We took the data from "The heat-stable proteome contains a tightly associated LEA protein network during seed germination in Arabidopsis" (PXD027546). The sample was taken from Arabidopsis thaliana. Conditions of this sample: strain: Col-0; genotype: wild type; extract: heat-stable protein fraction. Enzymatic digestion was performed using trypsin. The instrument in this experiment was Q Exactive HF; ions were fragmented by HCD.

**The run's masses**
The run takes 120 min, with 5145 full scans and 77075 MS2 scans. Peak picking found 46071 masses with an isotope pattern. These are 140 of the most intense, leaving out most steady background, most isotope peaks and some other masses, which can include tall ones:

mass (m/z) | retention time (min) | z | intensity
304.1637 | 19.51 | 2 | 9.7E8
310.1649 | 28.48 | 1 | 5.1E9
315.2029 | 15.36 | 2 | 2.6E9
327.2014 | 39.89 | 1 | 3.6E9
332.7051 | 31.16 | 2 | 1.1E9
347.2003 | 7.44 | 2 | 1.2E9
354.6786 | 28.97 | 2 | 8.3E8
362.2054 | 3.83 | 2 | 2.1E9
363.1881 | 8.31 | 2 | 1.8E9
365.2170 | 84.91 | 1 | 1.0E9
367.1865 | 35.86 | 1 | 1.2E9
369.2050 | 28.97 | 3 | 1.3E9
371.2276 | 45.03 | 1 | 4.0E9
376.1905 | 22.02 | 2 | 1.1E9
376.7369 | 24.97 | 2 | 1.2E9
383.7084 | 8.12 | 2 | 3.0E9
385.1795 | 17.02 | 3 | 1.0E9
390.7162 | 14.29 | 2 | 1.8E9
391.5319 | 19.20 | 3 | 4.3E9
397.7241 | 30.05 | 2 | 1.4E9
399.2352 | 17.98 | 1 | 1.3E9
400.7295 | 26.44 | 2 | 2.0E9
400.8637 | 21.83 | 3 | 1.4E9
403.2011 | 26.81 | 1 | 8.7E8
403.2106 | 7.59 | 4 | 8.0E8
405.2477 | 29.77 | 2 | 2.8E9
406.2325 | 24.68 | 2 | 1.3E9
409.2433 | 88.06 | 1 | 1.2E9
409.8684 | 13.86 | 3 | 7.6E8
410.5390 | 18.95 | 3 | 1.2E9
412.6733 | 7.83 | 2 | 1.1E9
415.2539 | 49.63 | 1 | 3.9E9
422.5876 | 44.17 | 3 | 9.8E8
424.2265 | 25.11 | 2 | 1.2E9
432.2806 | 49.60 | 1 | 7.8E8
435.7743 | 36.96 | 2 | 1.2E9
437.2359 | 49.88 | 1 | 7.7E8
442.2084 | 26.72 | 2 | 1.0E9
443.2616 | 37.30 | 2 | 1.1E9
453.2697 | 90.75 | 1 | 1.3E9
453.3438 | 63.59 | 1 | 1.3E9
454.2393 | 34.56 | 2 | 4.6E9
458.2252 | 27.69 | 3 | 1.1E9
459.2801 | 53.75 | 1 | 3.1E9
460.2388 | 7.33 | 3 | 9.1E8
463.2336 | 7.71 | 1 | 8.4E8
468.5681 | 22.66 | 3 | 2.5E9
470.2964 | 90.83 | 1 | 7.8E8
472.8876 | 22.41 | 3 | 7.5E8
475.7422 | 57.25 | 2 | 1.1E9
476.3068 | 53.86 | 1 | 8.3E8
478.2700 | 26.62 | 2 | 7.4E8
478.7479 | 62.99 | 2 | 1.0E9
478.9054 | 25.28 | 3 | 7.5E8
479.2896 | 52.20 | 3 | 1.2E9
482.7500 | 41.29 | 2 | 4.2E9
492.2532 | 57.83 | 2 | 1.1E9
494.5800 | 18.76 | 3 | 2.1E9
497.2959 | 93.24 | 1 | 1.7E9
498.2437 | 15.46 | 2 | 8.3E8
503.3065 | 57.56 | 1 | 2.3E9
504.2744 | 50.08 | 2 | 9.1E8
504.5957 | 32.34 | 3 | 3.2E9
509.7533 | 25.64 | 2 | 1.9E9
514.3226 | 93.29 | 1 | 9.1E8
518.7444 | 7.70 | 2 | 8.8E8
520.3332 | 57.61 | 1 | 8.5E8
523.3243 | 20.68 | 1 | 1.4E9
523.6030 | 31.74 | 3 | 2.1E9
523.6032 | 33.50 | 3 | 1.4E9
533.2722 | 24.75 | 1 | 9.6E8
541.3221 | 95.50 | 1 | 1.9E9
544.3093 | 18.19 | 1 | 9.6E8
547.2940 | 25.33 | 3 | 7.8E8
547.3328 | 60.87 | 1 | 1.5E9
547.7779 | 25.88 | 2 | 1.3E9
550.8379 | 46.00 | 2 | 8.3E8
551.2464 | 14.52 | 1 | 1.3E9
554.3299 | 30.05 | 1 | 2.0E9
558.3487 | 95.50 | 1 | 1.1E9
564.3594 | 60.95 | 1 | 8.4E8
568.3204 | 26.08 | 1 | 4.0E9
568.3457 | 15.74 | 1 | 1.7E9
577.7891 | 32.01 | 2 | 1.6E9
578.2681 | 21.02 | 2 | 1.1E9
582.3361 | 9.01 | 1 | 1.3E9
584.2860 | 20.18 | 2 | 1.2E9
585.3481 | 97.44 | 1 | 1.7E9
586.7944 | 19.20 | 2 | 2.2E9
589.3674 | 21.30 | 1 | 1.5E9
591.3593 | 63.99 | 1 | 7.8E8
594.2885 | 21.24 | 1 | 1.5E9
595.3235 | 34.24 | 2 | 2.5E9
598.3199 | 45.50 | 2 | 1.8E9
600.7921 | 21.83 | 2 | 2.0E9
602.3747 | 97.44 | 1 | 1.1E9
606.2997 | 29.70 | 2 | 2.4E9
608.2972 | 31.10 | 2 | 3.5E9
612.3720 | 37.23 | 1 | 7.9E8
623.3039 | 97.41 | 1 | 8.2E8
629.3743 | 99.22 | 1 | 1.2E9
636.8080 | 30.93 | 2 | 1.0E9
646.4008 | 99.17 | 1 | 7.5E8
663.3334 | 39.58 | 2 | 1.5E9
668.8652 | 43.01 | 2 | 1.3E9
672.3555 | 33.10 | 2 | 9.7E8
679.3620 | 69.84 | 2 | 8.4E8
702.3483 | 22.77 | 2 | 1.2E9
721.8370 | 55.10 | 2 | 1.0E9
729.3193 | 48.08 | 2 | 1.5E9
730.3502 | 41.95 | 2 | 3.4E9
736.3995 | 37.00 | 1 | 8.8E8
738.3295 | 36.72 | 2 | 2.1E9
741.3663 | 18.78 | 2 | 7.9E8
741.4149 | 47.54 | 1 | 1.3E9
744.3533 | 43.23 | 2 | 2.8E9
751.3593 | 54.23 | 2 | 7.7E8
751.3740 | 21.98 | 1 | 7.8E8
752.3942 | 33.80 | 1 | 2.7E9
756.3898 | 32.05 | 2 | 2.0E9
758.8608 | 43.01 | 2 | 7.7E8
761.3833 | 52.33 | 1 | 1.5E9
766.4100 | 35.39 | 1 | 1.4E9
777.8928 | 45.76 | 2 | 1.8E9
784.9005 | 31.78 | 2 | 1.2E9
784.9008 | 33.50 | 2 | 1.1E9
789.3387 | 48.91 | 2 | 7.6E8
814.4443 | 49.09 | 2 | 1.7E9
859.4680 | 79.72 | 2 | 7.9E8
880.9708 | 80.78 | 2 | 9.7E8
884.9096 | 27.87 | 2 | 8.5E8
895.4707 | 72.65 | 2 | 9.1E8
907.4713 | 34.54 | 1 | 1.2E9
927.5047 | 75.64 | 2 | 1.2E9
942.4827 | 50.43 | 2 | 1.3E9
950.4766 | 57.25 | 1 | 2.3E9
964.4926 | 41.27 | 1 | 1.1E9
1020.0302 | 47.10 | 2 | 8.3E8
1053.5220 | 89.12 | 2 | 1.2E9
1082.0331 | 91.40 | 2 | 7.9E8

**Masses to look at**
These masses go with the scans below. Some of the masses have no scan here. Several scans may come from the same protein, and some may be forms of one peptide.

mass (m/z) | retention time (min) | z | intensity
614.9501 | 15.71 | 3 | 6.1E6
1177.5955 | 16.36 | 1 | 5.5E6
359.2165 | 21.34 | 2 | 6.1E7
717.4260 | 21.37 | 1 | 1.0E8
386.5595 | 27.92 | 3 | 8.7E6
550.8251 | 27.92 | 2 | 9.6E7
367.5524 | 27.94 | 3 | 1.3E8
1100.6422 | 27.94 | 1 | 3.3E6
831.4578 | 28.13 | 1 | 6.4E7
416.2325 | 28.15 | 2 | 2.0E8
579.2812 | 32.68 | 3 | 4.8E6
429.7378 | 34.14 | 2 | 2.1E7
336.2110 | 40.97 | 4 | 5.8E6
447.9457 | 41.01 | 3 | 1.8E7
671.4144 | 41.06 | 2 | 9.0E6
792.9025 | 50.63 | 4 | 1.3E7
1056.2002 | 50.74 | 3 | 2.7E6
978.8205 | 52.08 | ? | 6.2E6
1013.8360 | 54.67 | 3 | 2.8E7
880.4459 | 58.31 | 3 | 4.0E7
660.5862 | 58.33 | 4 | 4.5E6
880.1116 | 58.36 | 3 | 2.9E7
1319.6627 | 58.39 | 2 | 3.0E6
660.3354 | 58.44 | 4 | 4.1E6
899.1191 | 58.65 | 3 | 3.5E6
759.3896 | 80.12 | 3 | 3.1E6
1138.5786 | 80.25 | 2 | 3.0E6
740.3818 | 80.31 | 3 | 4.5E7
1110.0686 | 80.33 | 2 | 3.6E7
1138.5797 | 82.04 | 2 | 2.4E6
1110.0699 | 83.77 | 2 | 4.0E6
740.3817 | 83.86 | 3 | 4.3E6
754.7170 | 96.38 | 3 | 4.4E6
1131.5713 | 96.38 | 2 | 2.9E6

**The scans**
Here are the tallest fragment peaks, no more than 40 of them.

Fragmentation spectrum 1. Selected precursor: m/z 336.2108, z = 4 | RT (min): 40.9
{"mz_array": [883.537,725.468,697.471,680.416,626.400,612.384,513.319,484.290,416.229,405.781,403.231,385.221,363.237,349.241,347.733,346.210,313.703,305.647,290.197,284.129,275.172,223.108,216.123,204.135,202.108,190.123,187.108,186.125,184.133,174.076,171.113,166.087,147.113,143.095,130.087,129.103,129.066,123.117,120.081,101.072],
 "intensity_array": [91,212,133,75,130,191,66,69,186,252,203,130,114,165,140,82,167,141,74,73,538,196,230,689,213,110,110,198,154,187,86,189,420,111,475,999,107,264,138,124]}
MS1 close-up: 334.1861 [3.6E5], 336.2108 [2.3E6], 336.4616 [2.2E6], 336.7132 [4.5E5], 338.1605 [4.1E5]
Annotation: 147.113 y_1+ | 204.135 y_2+ | 275.172 y_3+ | 346.210 y_4+ | 403.231 y_5+ | 416.229 y_9++ | 626.400 b_5+ | 313.703 b_5++ | 725.468 b_6+ | 363.237 b_6++ | 129.103 y_1-H2O+ | 130.087 y_1-NH3+ | 186.125 y_2-H2O+ | 187.108 y_2-NH3+ | 697.471 a_6+ | 101.072 internal GA-CO | 129.066 internal GA | 385.221 internal LRD | 484.290 internal LRDV
Sequence: IKLRDVLTGAAGK
Match confidence: almost certain

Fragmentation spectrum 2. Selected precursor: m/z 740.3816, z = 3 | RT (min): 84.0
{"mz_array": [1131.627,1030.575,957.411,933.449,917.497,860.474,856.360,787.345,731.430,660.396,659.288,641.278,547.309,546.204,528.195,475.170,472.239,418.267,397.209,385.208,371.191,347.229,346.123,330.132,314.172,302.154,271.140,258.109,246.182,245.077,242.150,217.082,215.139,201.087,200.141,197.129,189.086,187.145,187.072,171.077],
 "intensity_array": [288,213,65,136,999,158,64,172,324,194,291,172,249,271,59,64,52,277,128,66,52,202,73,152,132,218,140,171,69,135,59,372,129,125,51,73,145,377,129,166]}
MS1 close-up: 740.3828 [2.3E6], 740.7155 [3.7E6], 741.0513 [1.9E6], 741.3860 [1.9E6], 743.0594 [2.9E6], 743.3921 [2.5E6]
Annotation: 246.182 y_2+ | 347.229 y_3+ | 418.267 y_4+ | 547.309 y_5+ | 660.396 y_6+ | 731.430 y_7+ | 860.474 y_8+ | 917.497 y_9+ | 1030.575 y_10+ | 1131.627 y_11+ | 217.082 b_2+ | 346.123 b_3+ | 475.170 b_4+ | 546.204 b_5+ | 659.288 b_6+ | 787.345 b_7+ | 528.195 b_5-H2O+ | 641.278 b_6-H2O+ | 957.411 b_9-H2O+ | 189.086 a_2+ | 187.072 internal GE | 187.145 internal TI-CO | 197.129 internal TI-H2O | 201.087 internal EA | 215.139 internal TI | 242.150 internal LQ | 245.077 internal DE | 258.109 internal GEA | 314.172 internal EAL | 330.132 internal EEA | 371.191 internal IGEA | 385.208 internal ALEA
Sequence: TDEEALQSTITIGEALEATVK
Match confidence: almost certain

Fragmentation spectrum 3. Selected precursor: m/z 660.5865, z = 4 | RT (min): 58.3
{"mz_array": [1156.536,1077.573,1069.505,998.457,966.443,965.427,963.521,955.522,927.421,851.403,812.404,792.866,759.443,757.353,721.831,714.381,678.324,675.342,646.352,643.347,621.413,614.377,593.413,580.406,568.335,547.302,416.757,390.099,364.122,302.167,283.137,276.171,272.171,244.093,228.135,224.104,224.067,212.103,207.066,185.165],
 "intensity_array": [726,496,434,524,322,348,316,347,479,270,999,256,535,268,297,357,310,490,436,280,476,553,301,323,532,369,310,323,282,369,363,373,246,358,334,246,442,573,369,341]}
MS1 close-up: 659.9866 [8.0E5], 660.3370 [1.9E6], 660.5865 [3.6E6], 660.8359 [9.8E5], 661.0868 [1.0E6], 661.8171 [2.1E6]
Annotation: 675.342 y_6+ | 812.404 y_7+ | 927.421 y_8+ | 998.457 y_9+ | 1069.505 y_10+ | 1156.536 y_11+ | 678.324 y_13++ | 721.831 y_14++ | 757.353 y_15++ | 792.866 y_16++ | 643.347 b_7+ | 714.381 b_8+ | 955.522 b_11+ | 228.135 internal AGV
Sequence: ASGTNVIALAGVAASAQSAADHNATVDR as its M+1 isotope
Match confidence: highly likely

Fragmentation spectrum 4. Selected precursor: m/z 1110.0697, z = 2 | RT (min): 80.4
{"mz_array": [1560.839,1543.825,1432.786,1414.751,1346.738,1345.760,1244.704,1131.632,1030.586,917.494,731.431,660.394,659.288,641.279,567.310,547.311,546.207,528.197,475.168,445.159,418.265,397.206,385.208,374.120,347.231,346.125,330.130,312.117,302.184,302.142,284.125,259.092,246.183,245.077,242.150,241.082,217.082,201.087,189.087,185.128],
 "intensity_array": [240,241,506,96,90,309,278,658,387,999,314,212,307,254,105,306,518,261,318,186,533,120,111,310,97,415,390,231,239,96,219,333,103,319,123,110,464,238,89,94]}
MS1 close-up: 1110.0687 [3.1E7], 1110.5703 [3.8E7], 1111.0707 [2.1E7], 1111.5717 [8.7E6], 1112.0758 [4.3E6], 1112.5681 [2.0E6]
The same neutral mass as scan 2, at another charge, but 4 min earlier. Shared peaks include that scan's y_3+, y_4+, y_5+, y_6+, y_7+, y_9+, y_10+ and y_11+.
Annotation: 246.183 y_2+ | 347.231 y_3+ | 418.265 y_4+ | 547.311 y_5+ | 660.394 y_6+ | 731.431 y_7+ | 917.494 y_9+ | 1030.586 y_10+ | 1131.632 y_11+ | 1244.704 y_12+ | 1345.760 y_13+ | 1432.786 y_14+ | 1560.839 y_15+ | 217.082 b_2+ | 346.125 b_3+ | 475.168 b_4+ | 546.207 b_5+ | 659.288 b_6+ | 1543.825 y_15-NH3+ | 528.197 b_5-H2O+ | 641.279 b_6-H2O+ | 189.087 a_2+ | 185.128 internal AL | 201.087 internal EA | 241.082 internal EE-H2O | 242.150 internal LQ | 245.077 internal DE | 259.092 internal EE | 312.117 internal EEA-H2O | 330.130 internal EEA | 374.120 internal DEE | 385.208 internal ALEA | 445.159 internal DEEA
Sequence: TDEEALQSTITIGEALEATVK
Match confidence: almost certain

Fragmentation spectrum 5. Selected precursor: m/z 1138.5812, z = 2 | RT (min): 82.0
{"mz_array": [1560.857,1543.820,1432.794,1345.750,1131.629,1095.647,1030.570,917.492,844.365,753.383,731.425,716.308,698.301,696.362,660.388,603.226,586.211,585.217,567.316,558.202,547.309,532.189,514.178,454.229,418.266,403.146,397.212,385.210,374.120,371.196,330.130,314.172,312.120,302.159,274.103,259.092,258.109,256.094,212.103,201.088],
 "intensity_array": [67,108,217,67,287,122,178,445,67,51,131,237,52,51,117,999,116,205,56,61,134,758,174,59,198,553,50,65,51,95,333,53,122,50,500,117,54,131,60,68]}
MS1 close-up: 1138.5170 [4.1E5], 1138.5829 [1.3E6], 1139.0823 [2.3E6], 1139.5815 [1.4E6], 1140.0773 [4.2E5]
Compared with scan 4, the neutral mass is about 57.02 Da heavier. Shared peaks include scan 4's y_6+, y_7+, y_9+, y_10+, y_11+, y_13+, y_14+ and y_15+. Moved by the same mass: scan 4's b_2+ to 274.103, b_3+ to 403.146, b_4+ to 532.189, b_5+ to 603.226, b_6+ to 716.308.
Annotation: 418.266 y_4+ | 547.309 y_5+ | 660.388 y_6+ | 731.425 y_7+ | 917.492 y_9+ | 1030.570 y_10+ | 1131.629 y_11+ | 1345.750 y_13+ | 1432.794 y_14+ | 1560.857 y_15+ | 274.103 b_2+ | 403.146 b_3+ | 532.189 b_4+ | 603.226 b_5+ | 716.308 b_6+ | 844.365 b_7+ | 1543.820 y_15-NH3+ | 256.094 b_2-H2O+ | 514.178 b_4-H2O+ | 585.217 b_5-H2O+ | 698.301 b_6-H2O+ | 201.088 internal EA | 258.109 internal GEA | 259.092 internal EE | 312.120 internal EEA-H2O | 314.172 internal EAL | 330.130 internal EEA | 374.120 internal DEE | 385.210 internal ALEA
Sequence: (cam)-TDEEALQSTITIGEALEATVK
Match confidence: more likely than not
Other possibilities: TD(cam)EEALQSTITIGEALEATVK, less likely

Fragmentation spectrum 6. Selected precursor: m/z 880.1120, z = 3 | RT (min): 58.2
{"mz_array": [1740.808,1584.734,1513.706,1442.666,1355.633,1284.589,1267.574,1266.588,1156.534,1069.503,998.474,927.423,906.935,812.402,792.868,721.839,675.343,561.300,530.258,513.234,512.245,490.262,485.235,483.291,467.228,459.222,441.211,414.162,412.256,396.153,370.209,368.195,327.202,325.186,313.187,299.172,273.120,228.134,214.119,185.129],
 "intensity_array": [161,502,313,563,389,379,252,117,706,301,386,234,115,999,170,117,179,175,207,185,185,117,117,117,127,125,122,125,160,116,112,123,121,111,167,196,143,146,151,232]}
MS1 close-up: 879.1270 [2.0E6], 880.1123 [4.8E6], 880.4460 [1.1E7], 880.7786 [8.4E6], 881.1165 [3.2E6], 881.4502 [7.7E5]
Annotation: 490.262 y_4+ | 561.300 y_5+ | 675.343 y_6+ | 812.402 y_7+ | 927.423 y_8+ | 998.474 y_9+ | 1069.503 y_10+ | 1156.534 y_11+ | 1284.589 y_12+ | 1355.633 y_13+ | 1442.666 y_14+ | 721.839 y_14++ | 1513.706 y_15+ | 1584.734 y_16+ | 792.868 y_16++ | 530.258 b_6+ | 273.120 y_2-NH3+ | 1266.588 y_12-H2O+ | 1267.574 y_12-NH3+ | 414.162 b_5-NH3+ | 512.245 b_6-H2O+ | 513.234 b_6-NH3+ | 185.129 internal IA | 214.119 internal NV | 228.134 internal AGV | 299.172 internal AGVA | 313.187 internal ALAG | 327.202 internal NVI
Sequence: ASGTNVIALAGVAASAQSAADHNATVDR
Match confidence: almost certain

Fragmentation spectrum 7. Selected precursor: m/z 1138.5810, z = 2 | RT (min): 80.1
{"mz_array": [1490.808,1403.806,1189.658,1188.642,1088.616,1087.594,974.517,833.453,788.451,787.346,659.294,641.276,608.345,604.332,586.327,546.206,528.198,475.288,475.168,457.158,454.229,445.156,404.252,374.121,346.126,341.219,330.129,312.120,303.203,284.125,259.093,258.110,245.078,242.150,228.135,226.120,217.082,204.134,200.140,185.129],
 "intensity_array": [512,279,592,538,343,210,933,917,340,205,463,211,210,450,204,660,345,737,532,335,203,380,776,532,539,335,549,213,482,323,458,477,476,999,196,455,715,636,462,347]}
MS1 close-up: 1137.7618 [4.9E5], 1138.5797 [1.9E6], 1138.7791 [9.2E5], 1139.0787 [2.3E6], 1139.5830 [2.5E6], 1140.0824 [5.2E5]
Annotation: no ion series assigned
Sequence: none found

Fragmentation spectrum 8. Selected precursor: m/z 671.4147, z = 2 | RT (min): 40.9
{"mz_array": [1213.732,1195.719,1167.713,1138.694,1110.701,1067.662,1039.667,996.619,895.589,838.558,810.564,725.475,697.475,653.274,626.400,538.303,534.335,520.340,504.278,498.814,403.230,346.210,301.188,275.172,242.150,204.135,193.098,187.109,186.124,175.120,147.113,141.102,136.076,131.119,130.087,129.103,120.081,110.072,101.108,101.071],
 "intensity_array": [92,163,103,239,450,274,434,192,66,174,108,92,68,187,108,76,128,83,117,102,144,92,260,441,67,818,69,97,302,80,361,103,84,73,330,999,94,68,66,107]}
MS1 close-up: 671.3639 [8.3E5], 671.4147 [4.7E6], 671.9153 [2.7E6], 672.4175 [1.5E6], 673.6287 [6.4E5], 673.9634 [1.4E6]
Same neutral mass as scan 1, at another charge and at about the same time. The peaks in common include scan 1's b_5+, b_6+, y_1+, y_2+, y_3+, y_4+ and y_5+.
Annotation: 147.113 y_1+ | 204.135 y_2+ | 275.172 y_3+ | 346.210 y_4+ | 403.230 y_5+ | 504.278 y_6+ | 626.400 b_5+ | 725.475 b_6+ | 838.558 b_7+ | 996.619 b_9+ | 498.814 b_9++ | 1067.662 b_10+ | 534.335 b_10++ | 1138.694 b_11+ | 1195.719 b_12+ | 129.103 y_1-H2O+ | 130.087 y_1-NH3+ | 186.124 y_2-H2O+ | 187.109 y_2-NH3+ | 697.475 a_6+ | 1039.667 a_10+ | 1110.701 a_11+ | 101.108 immonium K
Sequence: IKLRDVLTGAAGK
Match confidence: almost certain

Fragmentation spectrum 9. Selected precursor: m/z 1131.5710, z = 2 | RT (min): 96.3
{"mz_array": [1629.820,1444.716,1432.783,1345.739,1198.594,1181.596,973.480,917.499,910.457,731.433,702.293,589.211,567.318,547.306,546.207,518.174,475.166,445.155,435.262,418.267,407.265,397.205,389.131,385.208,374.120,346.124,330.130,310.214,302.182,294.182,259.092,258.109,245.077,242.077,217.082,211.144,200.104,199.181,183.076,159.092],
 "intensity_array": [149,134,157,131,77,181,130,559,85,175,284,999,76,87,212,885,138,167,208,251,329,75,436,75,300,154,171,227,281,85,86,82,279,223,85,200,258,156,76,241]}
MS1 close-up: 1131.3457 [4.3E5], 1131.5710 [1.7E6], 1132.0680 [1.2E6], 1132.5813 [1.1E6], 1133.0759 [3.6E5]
Against scan 4, the neutral mass is about 43.00 Da heavier. Recurring here: scan 4's y_4+, y_5+, y_7+, y_9+, y_13+ and y_14+. Shifted by that mass: that scan's b_3+ to 389.131, b_4+ to 518.174, b_5+ to 589.211, b_6+ to 702.293.
Annotation: 418.267 y_4+ | 547.306 y_5+ | 731.433 y_7+ | 917.499 y_9+ | 1345.739 y_13+ | 1432.783 y_14+ | 389.131 b_3+ | 518.174 b_4+ | 589.211 b_5+ | 702.293 b_6+ | 242.077 b_2-H2O+ | 217.082 internal DE-CO | 245.077 internal DE | 258.109 internal GEA | 259.092 internal EE | 330.130 internal EEA | 374.120 internal DEE | 385.208 internal ALEA | 445.155 internal DEEA
Sequence: (carb)-TDEEALQSTITIGEALEATVK
Match confidence: highly likely

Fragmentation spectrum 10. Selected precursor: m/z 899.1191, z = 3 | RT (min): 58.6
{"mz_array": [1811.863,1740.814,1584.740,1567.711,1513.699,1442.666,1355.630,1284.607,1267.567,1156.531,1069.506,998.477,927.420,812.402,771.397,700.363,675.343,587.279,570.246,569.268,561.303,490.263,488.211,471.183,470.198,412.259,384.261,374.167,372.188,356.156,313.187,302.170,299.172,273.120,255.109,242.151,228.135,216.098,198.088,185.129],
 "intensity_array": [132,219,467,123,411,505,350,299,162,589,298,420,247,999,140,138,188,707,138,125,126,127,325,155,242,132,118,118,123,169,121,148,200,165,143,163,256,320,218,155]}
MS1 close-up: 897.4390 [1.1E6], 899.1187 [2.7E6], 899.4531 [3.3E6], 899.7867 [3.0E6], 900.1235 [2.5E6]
Compared with scan 6, this peptide measures about 57.02 Da heavier. Recurring here: scan 6's y_6+, y_7+, y_10+, y_11+, y_13+, y_14+, y_15+ and y_16+. Moved by the same mass: that scan's b_6+ to 587.279.
Annotation: 490.263 y_4+ | 561.303 y_5+ | 675.343 y_6+ | 812.402 y_7+ | 1069.506 y_10+ | 1156.531 y_11+ | 1355.630 y_13+ | 1442.666 y_14+ | 1513.699 y_15+ | 1584.740 y_16+ | 1740.814 y_18+ | 1811.863 y_19+ | 216.098 b_2+ | 273.120 b_3+ | 374.167 b_4+ | 488.211 b_5+ | 587.279 b_6+ | 700.363 b_7+ | 771.397 b_8+ | 372.188 y_3-NH3+ | 1267.567 y_12-NH3+ | 1567.711 y_16-NH3+ | 198.088 b_2-H2O+ | 255.109 b_3-H2O+ | 356.156 b_4-H2O+ | 470.198 b_5-H2O+ | 471.183 b_5-NH3+ | 569.268 b_6-H2O+ | 185.129 internal IA | 228.135 internal AGV | 242.151 internal LAG | 299.172 internal AGVA | 313.187 internal ALAG
Sequence: (cam)-ASGTNVIALAGVAASAQSAADHNATVDR
Match confidence: more likely than not

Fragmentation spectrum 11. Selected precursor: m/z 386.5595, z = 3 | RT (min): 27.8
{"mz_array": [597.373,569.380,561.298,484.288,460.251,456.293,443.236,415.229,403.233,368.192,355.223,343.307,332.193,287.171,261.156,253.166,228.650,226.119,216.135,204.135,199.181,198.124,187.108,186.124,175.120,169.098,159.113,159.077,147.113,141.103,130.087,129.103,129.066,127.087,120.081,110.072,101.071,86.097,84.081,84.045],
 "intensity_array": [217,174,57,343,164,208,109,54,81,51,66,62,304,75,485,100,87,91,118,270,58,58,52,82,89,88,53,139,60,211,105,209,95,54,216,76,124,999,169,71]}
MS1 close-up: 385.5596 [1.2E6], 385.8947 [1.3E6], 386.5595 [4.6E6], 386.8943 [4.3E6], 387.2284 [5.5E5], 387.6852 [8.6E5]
Annotation: no ion series assigned
Sequence: none found

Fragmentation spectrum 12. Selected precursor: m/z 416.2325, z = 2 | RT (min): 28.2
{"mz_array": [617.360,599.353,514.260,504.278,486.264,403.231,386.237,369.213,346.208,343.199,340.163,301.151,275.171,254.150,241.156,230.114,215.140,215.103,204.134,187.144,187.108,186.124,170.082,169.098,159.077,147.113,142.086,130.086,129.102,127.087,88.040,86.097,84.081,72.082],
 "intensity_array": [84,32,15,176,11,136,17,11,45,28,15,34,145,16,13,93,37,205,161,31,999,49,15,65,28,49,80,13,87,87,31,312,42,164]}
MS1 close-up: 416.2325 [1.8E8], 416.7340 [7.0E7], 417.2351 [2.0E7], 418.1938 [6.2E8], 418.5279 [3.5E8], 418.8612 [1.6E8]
Against scan 1, this peptide measures about 510.36 Da lighter. The peaks in common include scan 1's y_1+, y_2+, y_3+, y_4+ and y_5+. Moved by the same mass: that scan's b_6+ to 215.103 (b_2+ here).
Annotation: 147.113 y_1+ | 204.134 y_2+ | 275.171 y_3+ | 346.208 y_4+ | 403.231 y_5+ | 504.278 y_6+ | 617.360 y_7+ | 215.103 b_2+ | 129.102 y_1-H2O+ | 130.086 y_1-NH3+ | 186.124 y_2-H2O+ | 599.353 y_7-H2O+ | 88.040 a_1+ | 187.108 a_2+ | 159.077 internal TG | 187.144 internal LT-CO | 215.140 internal LT | 230.114 internal TGA | 301.151 internal TGAA | 343.199 internal LTGA | 72.082 immonium V | 84.081 immonium K-NH3 | 86.097 immonium L/I
Sequence: DVLTGAAGK
Match confidence: almost certain

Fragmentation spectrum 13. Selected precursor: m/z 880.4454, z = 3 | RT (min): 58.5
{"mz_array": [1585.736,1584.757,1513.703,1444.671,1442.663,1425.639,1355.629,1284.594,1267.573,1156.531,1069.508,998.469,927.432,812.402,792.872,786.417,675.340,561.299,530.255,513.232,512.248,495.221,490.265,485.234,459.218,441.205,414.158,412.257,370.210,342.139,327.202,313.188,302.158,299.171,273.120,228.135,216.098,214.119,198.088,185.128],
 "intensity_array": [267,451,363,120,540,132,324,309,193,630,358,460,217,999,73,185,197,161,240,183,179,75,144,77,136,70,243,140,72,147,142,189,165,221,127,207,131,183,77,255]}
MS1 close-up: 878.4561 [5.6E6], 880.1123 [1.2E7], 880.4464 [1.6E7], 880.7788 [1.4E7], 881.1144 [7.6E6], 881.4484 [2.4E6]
Annotation: 490.265 y_4+ | 561.299 y_5+ | 675.340 y_6+ | 812.402 y_7+ | 927.432 y_8+ | 998.469 y_9+ | 1069.508 y_10+ | 1156.531 y_11+ | 1284.594 y_12+ | 1355.629 y_13+ | 1442.663 y_14+ | 1513.703 y_15+ | 1584.757 y_16+ | 792.872 y_16++ | 216.098 b_3+ | 530.255 b_6+ | 273.120 y_2-NH3+ | 1267.573 y_12-NH3+ | 1425.639 y_14-NH3+ | 198.088 b_3-H2O+ | 414.158 b_5-NH3+ | 512.248 b_6-H2O+ | 513.232 b_6-NH3+ | 185.128 internal IA | 214.119 internal NV | 228.135 internal AGV | 299.171 internal AGVA | 313.188 internal ALAG | 327.202 internal NVI
Sequence: ASGTNVIALAGVAASAQSAADHNATVDR as its M+1 isotope
Match confidence: almost certain

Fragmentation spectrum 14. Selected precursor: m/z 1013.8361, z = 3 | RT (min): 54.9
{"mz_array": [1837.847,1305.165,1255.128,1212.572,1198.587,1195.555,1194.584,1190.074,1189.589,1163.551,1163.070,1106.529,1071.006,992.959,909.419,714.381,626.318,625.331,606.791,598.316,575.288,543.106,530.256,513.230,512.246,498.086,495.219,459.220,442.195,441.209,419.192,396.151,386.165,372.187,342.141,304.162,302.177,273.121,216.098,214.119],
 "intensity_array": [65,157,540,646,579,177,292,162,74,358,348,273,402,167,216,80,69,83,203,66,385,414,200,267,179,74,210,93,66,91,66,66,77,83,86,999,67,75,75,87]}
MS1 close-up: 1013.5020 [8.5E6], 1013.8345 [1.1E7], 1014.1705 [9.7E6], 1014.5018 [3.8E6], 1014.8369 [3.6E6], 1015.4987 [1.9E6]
Annotation: 304.162 y_2+ | 419.192 y_3+ | 575.288 y_4+ | 1212.572 y_10+ | 606.791 y_10++ | 992.959 y_19++ | 1071.006 y_21++ | 1106.529 y_22++ | 1163.070 y_23++ | 1198.587 y_24++ | 1255.128 y_25++ | 216.098 b_3+ | 530.256 b_6+ | 714.381 b_8+ | 1195.555 y_10-NH3+ | 1189.589 y_24-H2O++ | 1190.074 y_24-NH3++ | 512.246 b_6-H2O+ | 513.230 b_6-NH3+ | 625.331 b_7-H2O+ | 626.318 b_7-NH3+ | 214.119 internal NV | 273.121 internal GTN | 372.187 internal GTNV
Sequence: ASGTNVIALAGVAASAQSAADHNATVDRDER as its M+1 isotope
Match confidence: highly likely

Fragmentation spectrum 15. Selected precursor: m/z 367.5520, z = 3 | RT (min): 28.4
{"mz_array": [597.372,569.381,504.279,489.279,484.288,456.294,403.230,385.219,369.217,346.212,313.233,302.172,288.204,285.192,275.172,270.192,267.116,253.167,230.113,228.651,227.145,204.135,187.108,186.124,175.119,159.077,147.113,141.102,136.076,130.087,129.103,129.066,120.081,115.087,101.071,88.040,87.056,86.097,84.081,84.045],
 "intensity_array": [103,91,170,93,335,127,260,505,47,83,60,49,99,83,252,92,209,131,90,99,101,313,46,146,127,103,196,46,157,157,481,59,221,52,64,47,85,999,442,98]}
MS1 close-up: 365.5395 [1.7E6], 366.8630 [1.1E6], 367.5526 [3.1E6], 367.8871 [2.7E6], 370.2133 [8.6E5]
Compared with scan 1, this peptide measures about 241.18 Da lighter. Shared peaks include scan 1's y_1+, y_2+, y_3+, y_4+ and y_5+. Shifted by that mass: scan 1's b_5+ to 385.219 (b_3+ here), b_6+ to 484.288 (b_4+ here).
Annotation: 147.113 y_1+ | 204.135 y_2+ | 275.172 y_3+ | 346.212 y_4+ | 403.230 y_5+ | 504.279 y_6+ | 270.192 b_2+ | 385.219 b_3+ | 484.288 b_4+ | 597.372 b_5+ | 129.103 y_1-H2O+ | 130.087 y_1-NH3+ | 186.124 y_2-H2O+ | 187.108 y_2-NH3+ | 253.167 b_2-NH3+ | 369.217 b_7-H2O++ | 456.294 a_4+ | 569.381 a_5+ | 101.071 internal GA-CO | 129.066 internal GA | 159.077 internal TG | 230.113 internal TGA | 84.081 immonium K-NH3 | 86.097 immonium L/I | 88.040 immonium D
Sequence: LRDVLTGAAGK
Match confidence: almost certain

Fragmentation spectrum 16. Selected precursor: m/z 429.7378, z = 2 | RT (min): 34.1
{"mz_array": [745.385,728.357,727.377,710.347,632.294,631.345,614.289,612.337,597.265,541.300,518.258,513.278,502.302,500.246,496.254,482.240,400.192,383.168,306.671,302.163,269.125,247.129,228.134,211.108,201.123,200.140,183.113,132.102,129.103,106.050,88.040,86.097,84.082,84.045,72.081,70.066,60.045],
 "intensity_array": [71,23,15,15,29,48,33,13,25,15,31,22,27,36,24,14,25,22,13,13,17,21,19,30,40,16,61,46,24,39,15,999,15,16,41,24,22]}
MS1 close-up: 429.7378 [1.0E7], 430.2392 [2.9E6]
Annotation: 132.102 y_1+ | 247.129 y_2+ | 502.302 y_4+ | 631.345 y_5+ | 745.385 y_6+ | 228.134 b_2+ | 513.278 b_4+ | 727.377 b_6+ | 728.357 y_6-NH3+ | 211.108 b_2-NH3+ | 496.254 b_4-NH3+ | 710.347 b_6-NH3+ | 200.140 a_2+ | 400.192 internal NER | 500.246 internal ERVD | 72.081 immonium V | 84.045 immonium E-H2O | 86.097 immonium L/I | 88.040 immonium D
Sequence: LNERVDI
Match confidence: about even
Other possibilities: INERVDI, about even

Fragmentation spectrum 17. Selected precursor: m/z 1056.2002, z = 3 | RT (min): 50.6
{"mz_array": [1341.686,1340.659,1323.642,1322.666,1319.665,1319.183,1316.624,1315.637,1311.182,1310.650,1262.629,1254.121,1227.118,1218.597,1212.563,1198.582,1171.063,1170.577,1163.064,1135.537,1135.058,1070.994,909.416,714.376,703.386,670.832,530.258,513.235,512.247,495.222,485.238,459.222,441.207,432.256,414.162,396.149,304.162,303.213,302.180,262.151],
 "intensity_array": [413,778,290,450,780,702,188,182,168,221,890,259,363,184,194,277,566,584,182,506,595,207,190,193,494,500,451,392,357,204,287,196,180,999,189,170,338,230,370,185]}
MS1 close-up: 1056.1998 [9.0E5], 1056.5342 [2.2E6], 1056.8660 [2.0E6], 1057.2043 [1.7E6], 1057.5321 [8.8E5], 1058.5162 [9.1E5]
Annotation: 303.213 y_2+ | 432.256 y_3+ | 703.386 y_5+ | 1340.659 y_11+ | 670.832 y_11++ | 1135.058 y_22++ | 1170.577 y_23++ | 1227.118 y_24++ | 1262.629 y_25++ | 1319.183 y_26++ | 530.258 b_6+ | 714.376 b_8+ | 1310.650 b_28++ | 1322.666 y_11-H2O+ | 1323.642 y_11-NH3+ | 1218.597 y_24-NH3++ | 1254.121 y_25-NH3++ | 414.162 b_5-NH3+ | 512.247 b_6-H2O+ | 513.235 b_6-NH3+
Sequence: ASGTNVIALAGVAASAQSAADHNATVDRDERK
Match confidence: highly likely

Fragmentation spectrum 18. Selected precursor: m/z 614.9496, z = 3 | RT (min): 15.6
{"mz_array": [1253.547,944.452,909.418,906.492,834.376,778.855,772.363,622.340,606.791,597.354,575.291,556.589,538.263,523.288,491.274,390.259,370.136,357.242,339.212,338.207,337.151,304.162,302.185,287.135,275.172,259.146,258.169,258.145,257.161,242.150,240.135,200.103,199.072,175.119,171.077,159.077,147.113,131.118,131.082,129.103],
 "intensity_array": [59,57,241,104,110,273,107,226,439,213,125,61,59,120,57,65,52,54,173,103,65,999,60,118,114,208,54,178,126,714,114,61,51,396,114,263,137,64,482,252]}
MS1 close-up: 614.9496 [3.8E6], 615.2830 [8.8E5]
Annotation: 175.119 y_1+ | 304.162 y_2+ | 575.291 y_4+ | 538.263 y_9++ | 606.791 y_10++ | 778.855 y_14++ | 159.077 b_2+ | 287.135 b_3+ | 337.151 y_5-NH3++ | 772.363 y_6-NH3+ | 944.452 y_8-NH3+ | 834.376 y_15-NH3++ | 131.082 a_2+ | 200.103 internal AQ
Sequence: SAQSAADHNATVDRDER
Match confidence: highly likely

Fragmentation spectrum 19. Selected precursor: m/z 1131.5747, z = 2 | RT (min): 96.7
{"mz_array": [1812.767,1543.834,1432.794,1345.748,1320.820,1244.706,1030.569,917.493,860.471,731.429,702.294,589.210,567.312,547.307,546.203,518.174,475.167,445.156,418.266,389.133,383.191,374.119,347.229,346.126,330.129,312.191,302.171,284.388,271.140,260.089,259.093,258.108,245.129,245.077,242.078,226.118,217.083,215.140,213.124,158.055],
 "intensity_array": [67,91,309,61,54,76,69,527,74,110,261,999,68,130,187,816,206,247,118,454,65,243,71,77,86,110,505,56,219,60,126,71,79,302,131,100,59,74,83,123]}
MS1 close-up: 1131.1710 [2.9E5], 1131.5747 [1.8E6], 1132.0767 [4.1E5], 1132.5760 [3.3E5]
Same precursor as scan 9 and at about the same time. Recurring here: scan 9's b_5+, b_6+, y_4+, y_5+, y_7+, y_9+, y_13+ and y_14+.
Annotation: 347.229 y_3+ | 418.266 y_4+ | 547.307 y_5+ | 731.429 y_7+ | 860.471 y_8+ | 917.493 y_9+ | 1030.569 y_10+ | 1244.706 y_12+ | 1345.748 y_13+ | 1432.794 y_14+ | 260.089 b_2+ | 389.133 b_3+ | 518.174 b_4+ | 589.210 b_5+ | 702.294 b_6+ | 1543.834 y_15-NH3+ | 242.078 b_2-H2O+ | 215.140 internal TI | 217.083 internal DE-CO | 245.077 internal DE | 258.108 internal GEA | 259.093 internal EE | 302.171 internal STI | 330.129 internal EEA | 374.119 internal DEE | 445.156 internal DEEA
Sequence: (carb)-TDEEALQSTITIGEALEATVK
Match confidence: highly likely

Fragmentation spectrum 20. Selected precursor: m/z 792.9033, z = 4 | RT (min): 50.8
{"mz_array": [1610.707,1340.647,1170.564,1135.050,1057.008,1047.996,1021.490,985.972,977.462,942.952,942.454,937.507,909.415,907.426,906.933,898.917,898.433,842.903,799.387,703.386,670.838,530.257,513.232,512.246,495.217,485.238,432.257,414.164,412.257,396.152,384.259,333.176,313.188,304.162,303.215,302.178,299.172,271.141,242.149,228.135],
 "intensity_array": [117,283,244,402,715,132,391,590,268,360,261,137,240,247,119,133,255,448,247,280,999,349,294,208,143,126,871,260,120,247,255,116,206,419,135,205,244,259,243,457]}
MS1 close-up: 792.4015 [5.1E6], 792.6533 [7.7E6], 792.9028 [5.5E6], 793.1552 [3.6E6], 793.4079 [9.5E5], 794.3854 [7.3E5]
Annotation: 303.215 y_2+ | 432.257 y_3+ | 703.386 y_5+ | 670.838 y_11++ | 799.387 y_14++ | 842.903 y_15++ | 906.933 y_16++ | 942.454 y_17++ | 985.972 y_18++ | 1021.490 y_19++ | 1057.008 y_20++ | 1135.050 y_22++ | 1170.564 y_23++ | 530.257 b_6+ | 977.462 y_18-NH3++ | 1047.996 y_20-H2O++ | 414.164 b_5-NH3+ | 512.246 b_6-H2O+ | 513.232 b_6-NH3+ | 937.507 b_11-H2O+ | 228.135 internal AGV | 242.149 internal LAG | 299.172 internal AGVA | 313.188 internal ALAG | 942.952 y_17++ isotope
Sequence: ASGTNVIALAGVAASAQSAADHNATVDRDERK as its M+2 isotope
Match confidence: highly likely

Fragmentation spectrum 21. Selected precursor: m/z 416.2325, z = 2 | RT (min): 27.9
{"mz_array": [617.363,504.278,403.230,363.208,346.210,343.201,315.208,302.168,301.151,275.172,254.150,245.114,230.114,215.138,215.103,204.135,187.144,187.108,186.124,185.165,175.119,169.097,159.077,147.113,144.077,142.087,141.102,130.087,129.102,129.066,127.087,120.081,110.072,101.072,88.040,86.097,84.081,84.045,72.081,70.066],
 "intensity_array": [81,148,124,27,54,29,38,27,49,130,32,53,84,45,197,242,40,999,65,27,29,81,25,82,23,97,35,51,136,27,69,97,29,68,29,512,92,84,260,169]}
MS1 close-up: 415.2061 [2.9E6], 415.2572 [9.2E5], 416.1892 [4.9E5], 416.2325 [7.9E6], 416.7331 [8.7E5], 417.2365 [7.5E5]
Same precursor as scan 12 and at about the same time. Recurring here: that scan's b_2+, y_1+, y_2+, y_3+, y_4+, y_5+, y_6+ and y_7+.
Annotation: 147.113 y_1+ | 204.135 y_2+ | 275.172 y_3+ | 346.210 y_4+ | 403.230 y_5+ | 504.278 y_6+ | 617.363 y_7+ | 215.103 b_2+ | 129.102 y_1-H2O+ | 130.087 y_1-NH3+ | 186.124 y_2-H2O+ | 88.040 a_1+ | 187.108 a_2+ | 101.072 internal GA-CO | 129.066 internal GA | 159.077 internal TG | 187.144 internal LT-CO | 215.138 internal LT | 230.114 internal TGA | 301.151 internal TGAA | 343.201 internal LTGA | 72.081 immonium V | 84.081 immonium K-NH3 | 86.097 immonium L/I
Sequence: DVLTGAAGK
Match confidence: almost certain

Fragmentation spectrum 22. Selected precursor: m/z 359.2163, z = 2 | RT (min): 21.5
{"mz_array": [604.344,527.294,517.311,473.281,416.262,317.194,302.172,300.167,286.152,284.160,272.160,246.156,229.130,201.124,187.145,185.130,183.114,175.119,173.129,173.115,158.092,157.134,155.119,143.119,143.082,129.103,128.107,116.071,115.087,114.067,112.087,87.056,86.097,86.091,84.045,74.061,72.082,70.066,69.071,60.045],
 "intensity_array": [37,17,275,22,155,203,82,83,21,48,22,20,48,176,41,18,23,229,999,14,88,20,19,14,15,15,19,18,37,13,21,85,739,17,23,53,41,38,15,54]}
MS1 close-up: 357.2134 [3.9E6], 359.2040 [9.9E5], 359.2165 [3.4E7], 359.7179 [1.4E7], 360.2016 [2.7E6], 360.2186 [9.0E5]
Annotation: 175.119 y_1+ | 246.156 y_2+ | 317.194 y_3+ | 416.262 y_4+ | 517.311 y_5+ | 201.124 b_2+ | 302.172 b_3+ | 158.092 y_1-NH3+ | 229.130 y_2-NH3+ | 300.167 y_3-NH3+ | 183.114 b_2-H2O+ | 284.160 b_3-H2O+ | 60.045 a_1+ | 173.129 a_2+ | 115.087 internal AA-CO | 143.082 internal AA | 272.160 internal TVA | 72.082 immonium V | 74.061 immonium T | 86.097 immonium L/I | 112.087 immonium R-NH3
Sequence: SLTVAAR
Match confidence: almost certain

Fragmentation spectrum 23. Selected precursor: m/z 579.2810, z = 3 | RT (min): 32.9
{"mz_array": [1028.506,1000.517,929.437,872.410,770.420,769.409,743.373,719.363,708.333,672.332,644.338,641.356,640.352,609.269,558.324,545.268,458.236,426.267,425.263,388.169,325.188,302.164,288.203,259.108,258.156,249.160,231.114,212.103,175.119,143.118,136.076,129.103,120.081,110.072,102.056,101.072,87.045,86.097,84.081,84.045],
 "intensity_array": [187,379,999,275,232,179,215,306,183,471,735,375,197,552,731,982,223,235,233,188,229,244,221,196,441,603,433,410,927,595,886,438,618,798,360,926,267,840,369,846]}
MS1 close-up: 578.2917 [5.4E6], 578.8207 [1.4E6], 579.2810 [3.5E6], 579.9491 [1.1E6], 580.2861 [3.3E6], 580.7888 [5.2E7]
Annotation: 175.119 y_1+ | 609.269 y_5+ | 708.333 y_6+ | 672.332 b_6+ | 743.373 b_7+ | 872.410 b_8+ | 929.437 b_9+ | 1028.506 b_10+ | 258.156 y_2-CH4SO+ | 458.236 y_4-CH4SO+ | 545.268 y_5-CH4SO+ | 143.118 a_2+ | 644.338 a_6+ | 84.045 immonium E-H2O | 102.056 immonium E
Sequence: AVTREDAEGVVSAEM(ox)R
Match confidence: highly likely

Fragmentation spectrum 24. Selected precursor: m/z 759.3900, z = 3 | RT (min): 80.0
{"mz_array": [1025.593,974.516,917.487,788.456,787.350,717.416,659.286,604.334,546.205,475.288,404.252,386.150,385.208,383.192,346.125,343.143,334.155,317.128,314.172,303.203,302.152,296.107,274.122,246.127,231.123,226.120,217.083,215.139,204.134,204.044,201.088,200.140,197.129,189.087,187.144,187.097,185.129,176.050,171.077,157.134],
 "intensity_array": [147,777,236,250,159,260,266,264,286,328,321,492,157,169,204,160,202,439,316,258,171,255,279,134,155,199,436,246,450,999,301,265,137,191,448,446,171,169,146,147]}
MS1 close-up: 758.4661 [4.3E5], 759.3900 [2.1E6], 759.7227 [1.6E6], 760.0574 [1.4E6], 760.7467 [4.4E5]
Annotation: no ion series assigned
Sequence: none found

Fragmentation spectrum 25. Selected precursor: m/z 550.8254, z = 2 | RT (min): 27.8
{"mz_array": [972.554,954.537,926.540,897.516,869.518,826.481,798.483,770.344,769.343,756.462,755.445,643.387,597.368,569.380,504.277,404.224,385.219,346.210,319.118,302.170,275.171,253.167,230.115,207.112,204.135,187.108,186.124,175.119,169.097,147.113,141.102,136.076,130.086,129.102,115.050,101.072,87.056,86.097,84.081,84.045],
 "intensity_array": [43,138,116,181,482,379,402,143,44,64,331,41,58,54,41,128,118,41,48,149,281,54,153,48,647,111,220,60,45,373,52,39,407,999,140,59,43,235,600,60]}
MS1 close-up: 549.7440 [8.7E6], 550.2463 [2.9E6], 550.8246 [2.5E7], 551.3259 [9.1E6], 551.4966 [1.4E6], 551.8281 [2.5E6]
The same neutral mass as scan 15, in a different charge state. Recurring here: scan 15's b_3+, b_5+, y_1+, y_2+, y_3+, y_4+ and y_6+.
Annotation: 147.113 y_1+ | 204.135 y_2+ | 275.171 y_3+ | 346.210 y_4+ | 504.277 y_6+ | 385.219 b_3+ | 597.368 b_5+ | 755.445 b_7+ | 826.481 b_8+ | 897.516 b_9+ | 954.537 b_10+ | 129.102 y_1-H2O+ | 130.086 y_1-NH3+ | 186.124 y_2-H2O+ | 187.108 y_2-NH3+ | 253.167 b_2-NH3+ | 569.380 a_5+ | 798.483 a_8+ | 869.518 a_9+ | 926.540 a_10+ | 230.115 internal TGA | 84.081 immonium K-NH3 | 86.097 immonium L/I
Sequence: LRDVLTGAAGK
Match confidence: almost certain

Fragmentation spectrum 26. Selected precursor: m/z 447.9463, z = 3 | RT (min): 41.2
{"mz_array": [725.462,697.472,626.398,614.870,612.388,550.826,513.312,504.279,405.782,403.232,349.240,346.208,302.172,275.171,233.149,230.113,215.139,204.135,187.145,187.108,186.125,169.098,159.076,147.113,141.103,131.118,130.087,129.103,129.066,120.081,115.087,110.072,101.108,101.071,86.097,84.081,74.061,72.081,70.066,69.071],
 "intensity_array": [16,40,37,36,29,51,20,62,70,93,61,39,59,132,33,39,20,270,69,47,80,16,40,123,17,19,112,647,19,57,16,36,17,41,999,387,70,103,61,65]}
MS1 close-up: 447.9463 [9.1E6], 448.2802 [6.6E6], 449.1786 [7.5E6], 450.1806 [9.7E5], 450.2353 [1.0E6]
Same neutral mass as scan 8, in a different charge state and at about the same time. The peaks in common include that scan's b_5+, b_6+, y_1+, y_2+, y_3+, y_4+, y_5+ and y_6+.
Annotation: 147.113 y_1+ | 74.061 y_1++ | 204.135 y_2+ | 275.171 y_3+ | 346.208 y_4+ | 403.232 y_5+ | 504.279 y_6+ | 550.826 y_11++ | 614.870 y_12++ | 626.398 b_5+ | 725.462 b_6+ | 129.103 y_1-H2O+ | 130.087 y_1-NH3+ | 186.125 y_2-H2O+ | 187.108 y_2-NH3+ | 697.472 a_6+ | 101.071 internal GA-CO | 129.066 internal GA | 159.076 internal TG | 187.145 internal LT-CO | 215.139 internal LT | 230.113 internal TGA | 513.312 internal KLRD | 72.081 immonium V | 84.081 immonium K-NH3 | 86.097 immonium L/I | 101.108 immonium K
Sequence: IKLRDVLTGAAGK
Match confidence: almost certain

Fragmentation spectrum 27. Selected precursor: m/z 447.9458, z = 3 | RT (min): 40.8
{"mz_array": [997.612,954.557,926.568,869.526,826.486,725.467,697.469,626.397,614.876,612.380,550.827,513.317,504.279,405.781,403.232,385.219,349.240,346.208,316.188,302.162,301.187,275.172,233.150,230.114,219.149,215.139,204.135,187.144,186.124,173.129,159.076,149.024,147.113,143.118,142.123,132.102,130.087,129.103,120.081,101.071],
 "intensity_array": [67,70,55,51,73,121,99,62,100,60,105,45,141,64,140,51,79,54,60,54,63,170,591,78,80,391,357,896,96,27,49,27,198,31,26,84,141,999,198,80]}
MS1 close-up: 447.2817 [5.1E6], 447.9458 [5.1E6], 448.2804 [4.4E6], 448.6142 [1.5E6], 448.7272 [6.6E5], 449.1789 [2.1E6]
The same neutral mass as scan 8, at another charge and at about the same time. Shared peaks include scan 8's b_5+, b_6+, y_1+, y_2+, y_3+, y_4+, y_5+ and y_6+.
Annotation: 147.113 y_1+ | 204.135 y_2+ | 275.172 y_3+ | 346.208 y_4+ | 403.232 y_5+ | 504.279 y_6+ | 550.827 y_11++ | 614.876 y_12++ | 626.397 b_5+ | 725.467 b_6+ | 129.103 y_1-H2O+ | 130.087 y_1-NH3+ | 186.124 y_2-H2O+ | 697.469 a_6+ | 230.114 internal TGA | 385.219 internal LRD | 513.317 internal KLRD
Sequence: IKLRDVLTGAAGK
Match confidence: almost certain

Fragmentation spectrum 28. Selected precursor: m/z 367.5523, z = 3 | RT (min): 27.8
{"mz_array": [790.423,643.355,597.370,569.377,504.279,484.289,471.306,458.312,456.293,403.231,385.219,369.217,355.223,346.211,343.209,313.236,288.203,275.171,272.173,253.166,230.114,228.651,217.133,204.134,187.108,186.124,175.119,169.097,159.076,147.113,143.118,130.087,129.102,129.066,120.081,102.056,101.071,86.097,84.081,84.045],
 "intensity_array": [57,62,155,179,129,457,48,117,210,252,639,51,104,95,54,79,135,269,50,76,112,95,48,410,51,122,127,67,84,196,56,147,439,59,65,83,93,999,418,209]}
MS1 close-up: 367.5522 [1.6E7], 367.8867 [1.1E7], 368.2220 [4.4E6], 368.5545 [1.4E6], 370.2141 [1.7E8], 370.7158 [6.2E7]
Same precursor as scan 15. The peaks in common include that scan's b_4+, b_5+, y_1+, y_2+, y_3+, y_4+, y_5+ and y_6+.
Annotation: 147.113 y_1+ | 204.134 y_2+ | 275.171 y_3+ | 346.211 y_4+ | 403.231 y_5+ | 504.279 y_6+ | 385.219 b_3+ | 484.289 b_4+ | 597.370 b_5+ | 129.102 y_1-H2O+ | 130.087 y_1-NH3+ | 186.124 y_2-H2O+ | 187.108 y_2-NH3+ | 253.166 b_2-NH3+ | 369.217 b_7-H2O++ | 456.293 a_4+ | 569.377 a_5+ | 101.071 internal GA-CO | 129.066 internal GA | 159.076 internal TG | 230.114 internal TGA | 84.081 immonium K-NH3 | 86.097 immonium L/I
Sequence: LRDVLTGAAGK
Match confidence: almost certain

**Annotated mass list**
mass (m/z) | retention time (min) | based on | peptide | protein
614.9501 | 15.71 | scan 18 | SAQSAADHNATVDRDER | ECP31
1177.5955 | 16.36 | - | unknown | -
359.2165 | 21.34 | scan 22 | SLTVAAR | ECP31
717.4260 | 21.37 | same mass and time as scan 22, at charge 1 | SLTVAAR | ECP31
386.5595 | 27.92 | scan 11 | unknown | -
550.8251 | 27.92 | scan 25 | LRDVLTGAAGK | ECP31
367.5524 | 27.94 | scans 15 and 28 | LRDVLTGAAGK | ECP31
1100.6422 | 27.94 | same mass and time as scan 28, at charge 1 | LRDVLTGAAGK | ECP31
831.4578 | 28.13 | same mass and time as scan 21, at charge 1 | DVLTGAAGK | ECP31
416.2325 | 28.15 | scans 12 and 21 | DVLTGAAGK | ECP31
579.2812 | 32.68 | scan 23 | AVTREDAEGVVSAEM(ox)R | ECP31
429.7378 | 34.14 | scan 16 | LNERVDI (I or L uncertain) | ECP31
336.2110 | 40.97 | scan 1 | IKLRDVLTGAAGK | ECP31
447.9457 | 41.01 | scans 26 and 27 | IKLRDVLTGAAGK | ECP31
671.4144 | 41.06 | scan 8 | IKLRDVLTGAAGK | ECP31
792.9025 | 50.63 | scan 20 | ASGTNVIALAGVAASAQSAADHNATVDRDERK as its M+2 isotope | ECP31
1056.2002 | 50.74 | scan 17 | ASGTNVIALAGVAASAQSAADHNATVDRDERK | ECP31
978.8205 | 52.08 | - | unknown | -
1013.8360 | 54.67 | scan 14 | ASGTNVIALAGVAASAQSAADHNATVDRDER as its M+1 isotope | ECP31
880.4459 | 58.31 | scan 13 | ASGTNVIALAGVAASAQSAADHNATVDR as its M+1 isotope | ECP31
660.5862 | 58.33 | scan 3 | ASGTNVIALAGVAASAQSAADHNATVDR as its M+1 isotope | ECP31
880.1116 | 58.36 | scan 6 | ASGTNVIALAGVAASAQSAADHNATVDR | ECP31
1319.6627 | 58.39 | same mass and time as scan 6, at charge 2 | ASGTNVIALAGVAASAQSAADHNATVDR | ECP31
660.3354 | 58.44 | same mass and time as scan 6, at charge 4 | ASGTNVIALAGVAASAQSAADHNATVDR | ECP31
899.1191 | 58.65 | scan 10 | (cam)-ASGTNVIALAGVAASAQSAADHNATVDR (uncertain) | ECP31, if the peptide is right
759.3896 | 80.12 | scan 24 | unknown | -
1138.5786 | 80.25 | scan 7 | unknown | -
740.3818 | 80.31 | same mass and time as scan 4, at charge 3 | TDEEALQSTITIGEALEATVK | ECP31
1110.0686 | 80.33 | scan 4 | TDEEALQSTITIGEALEATVK | ECP31
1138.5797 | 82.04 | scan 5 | (cam)-TDEEALQSTITIGEALEATVK (uncertain) | ECP31, if the peptide is right
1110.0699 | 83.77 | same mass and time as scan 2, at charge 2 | TDEEALQSTITIGEALEATVK | ECP31
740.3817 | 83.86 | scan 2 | TDEEALQSTITIGEALEATVK | ECP31
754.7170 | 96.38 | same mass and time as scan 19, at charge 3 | (carb)-TDEEALQSTITIGEALEATVK | ECP31
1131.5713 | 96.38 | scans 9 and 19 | (carb)-TDEEALQSTITIGEALEATVK | ECP31

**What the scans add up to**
- Scans 1, 2, 3, 4, 6, 8, 9, 12, 13, 14, 15, 16, 17, 18, 19, 20, 21, 22, 23, 25, 26, 27 and 28: 11 peptides of Late embryogenesis abundant protein 32 (ECP31, Q9LJ95). These scans cover residues 121-141, 163-207, 213-228 and 243-256 of its 256 residues. Scans 5 and 10 may belong here too.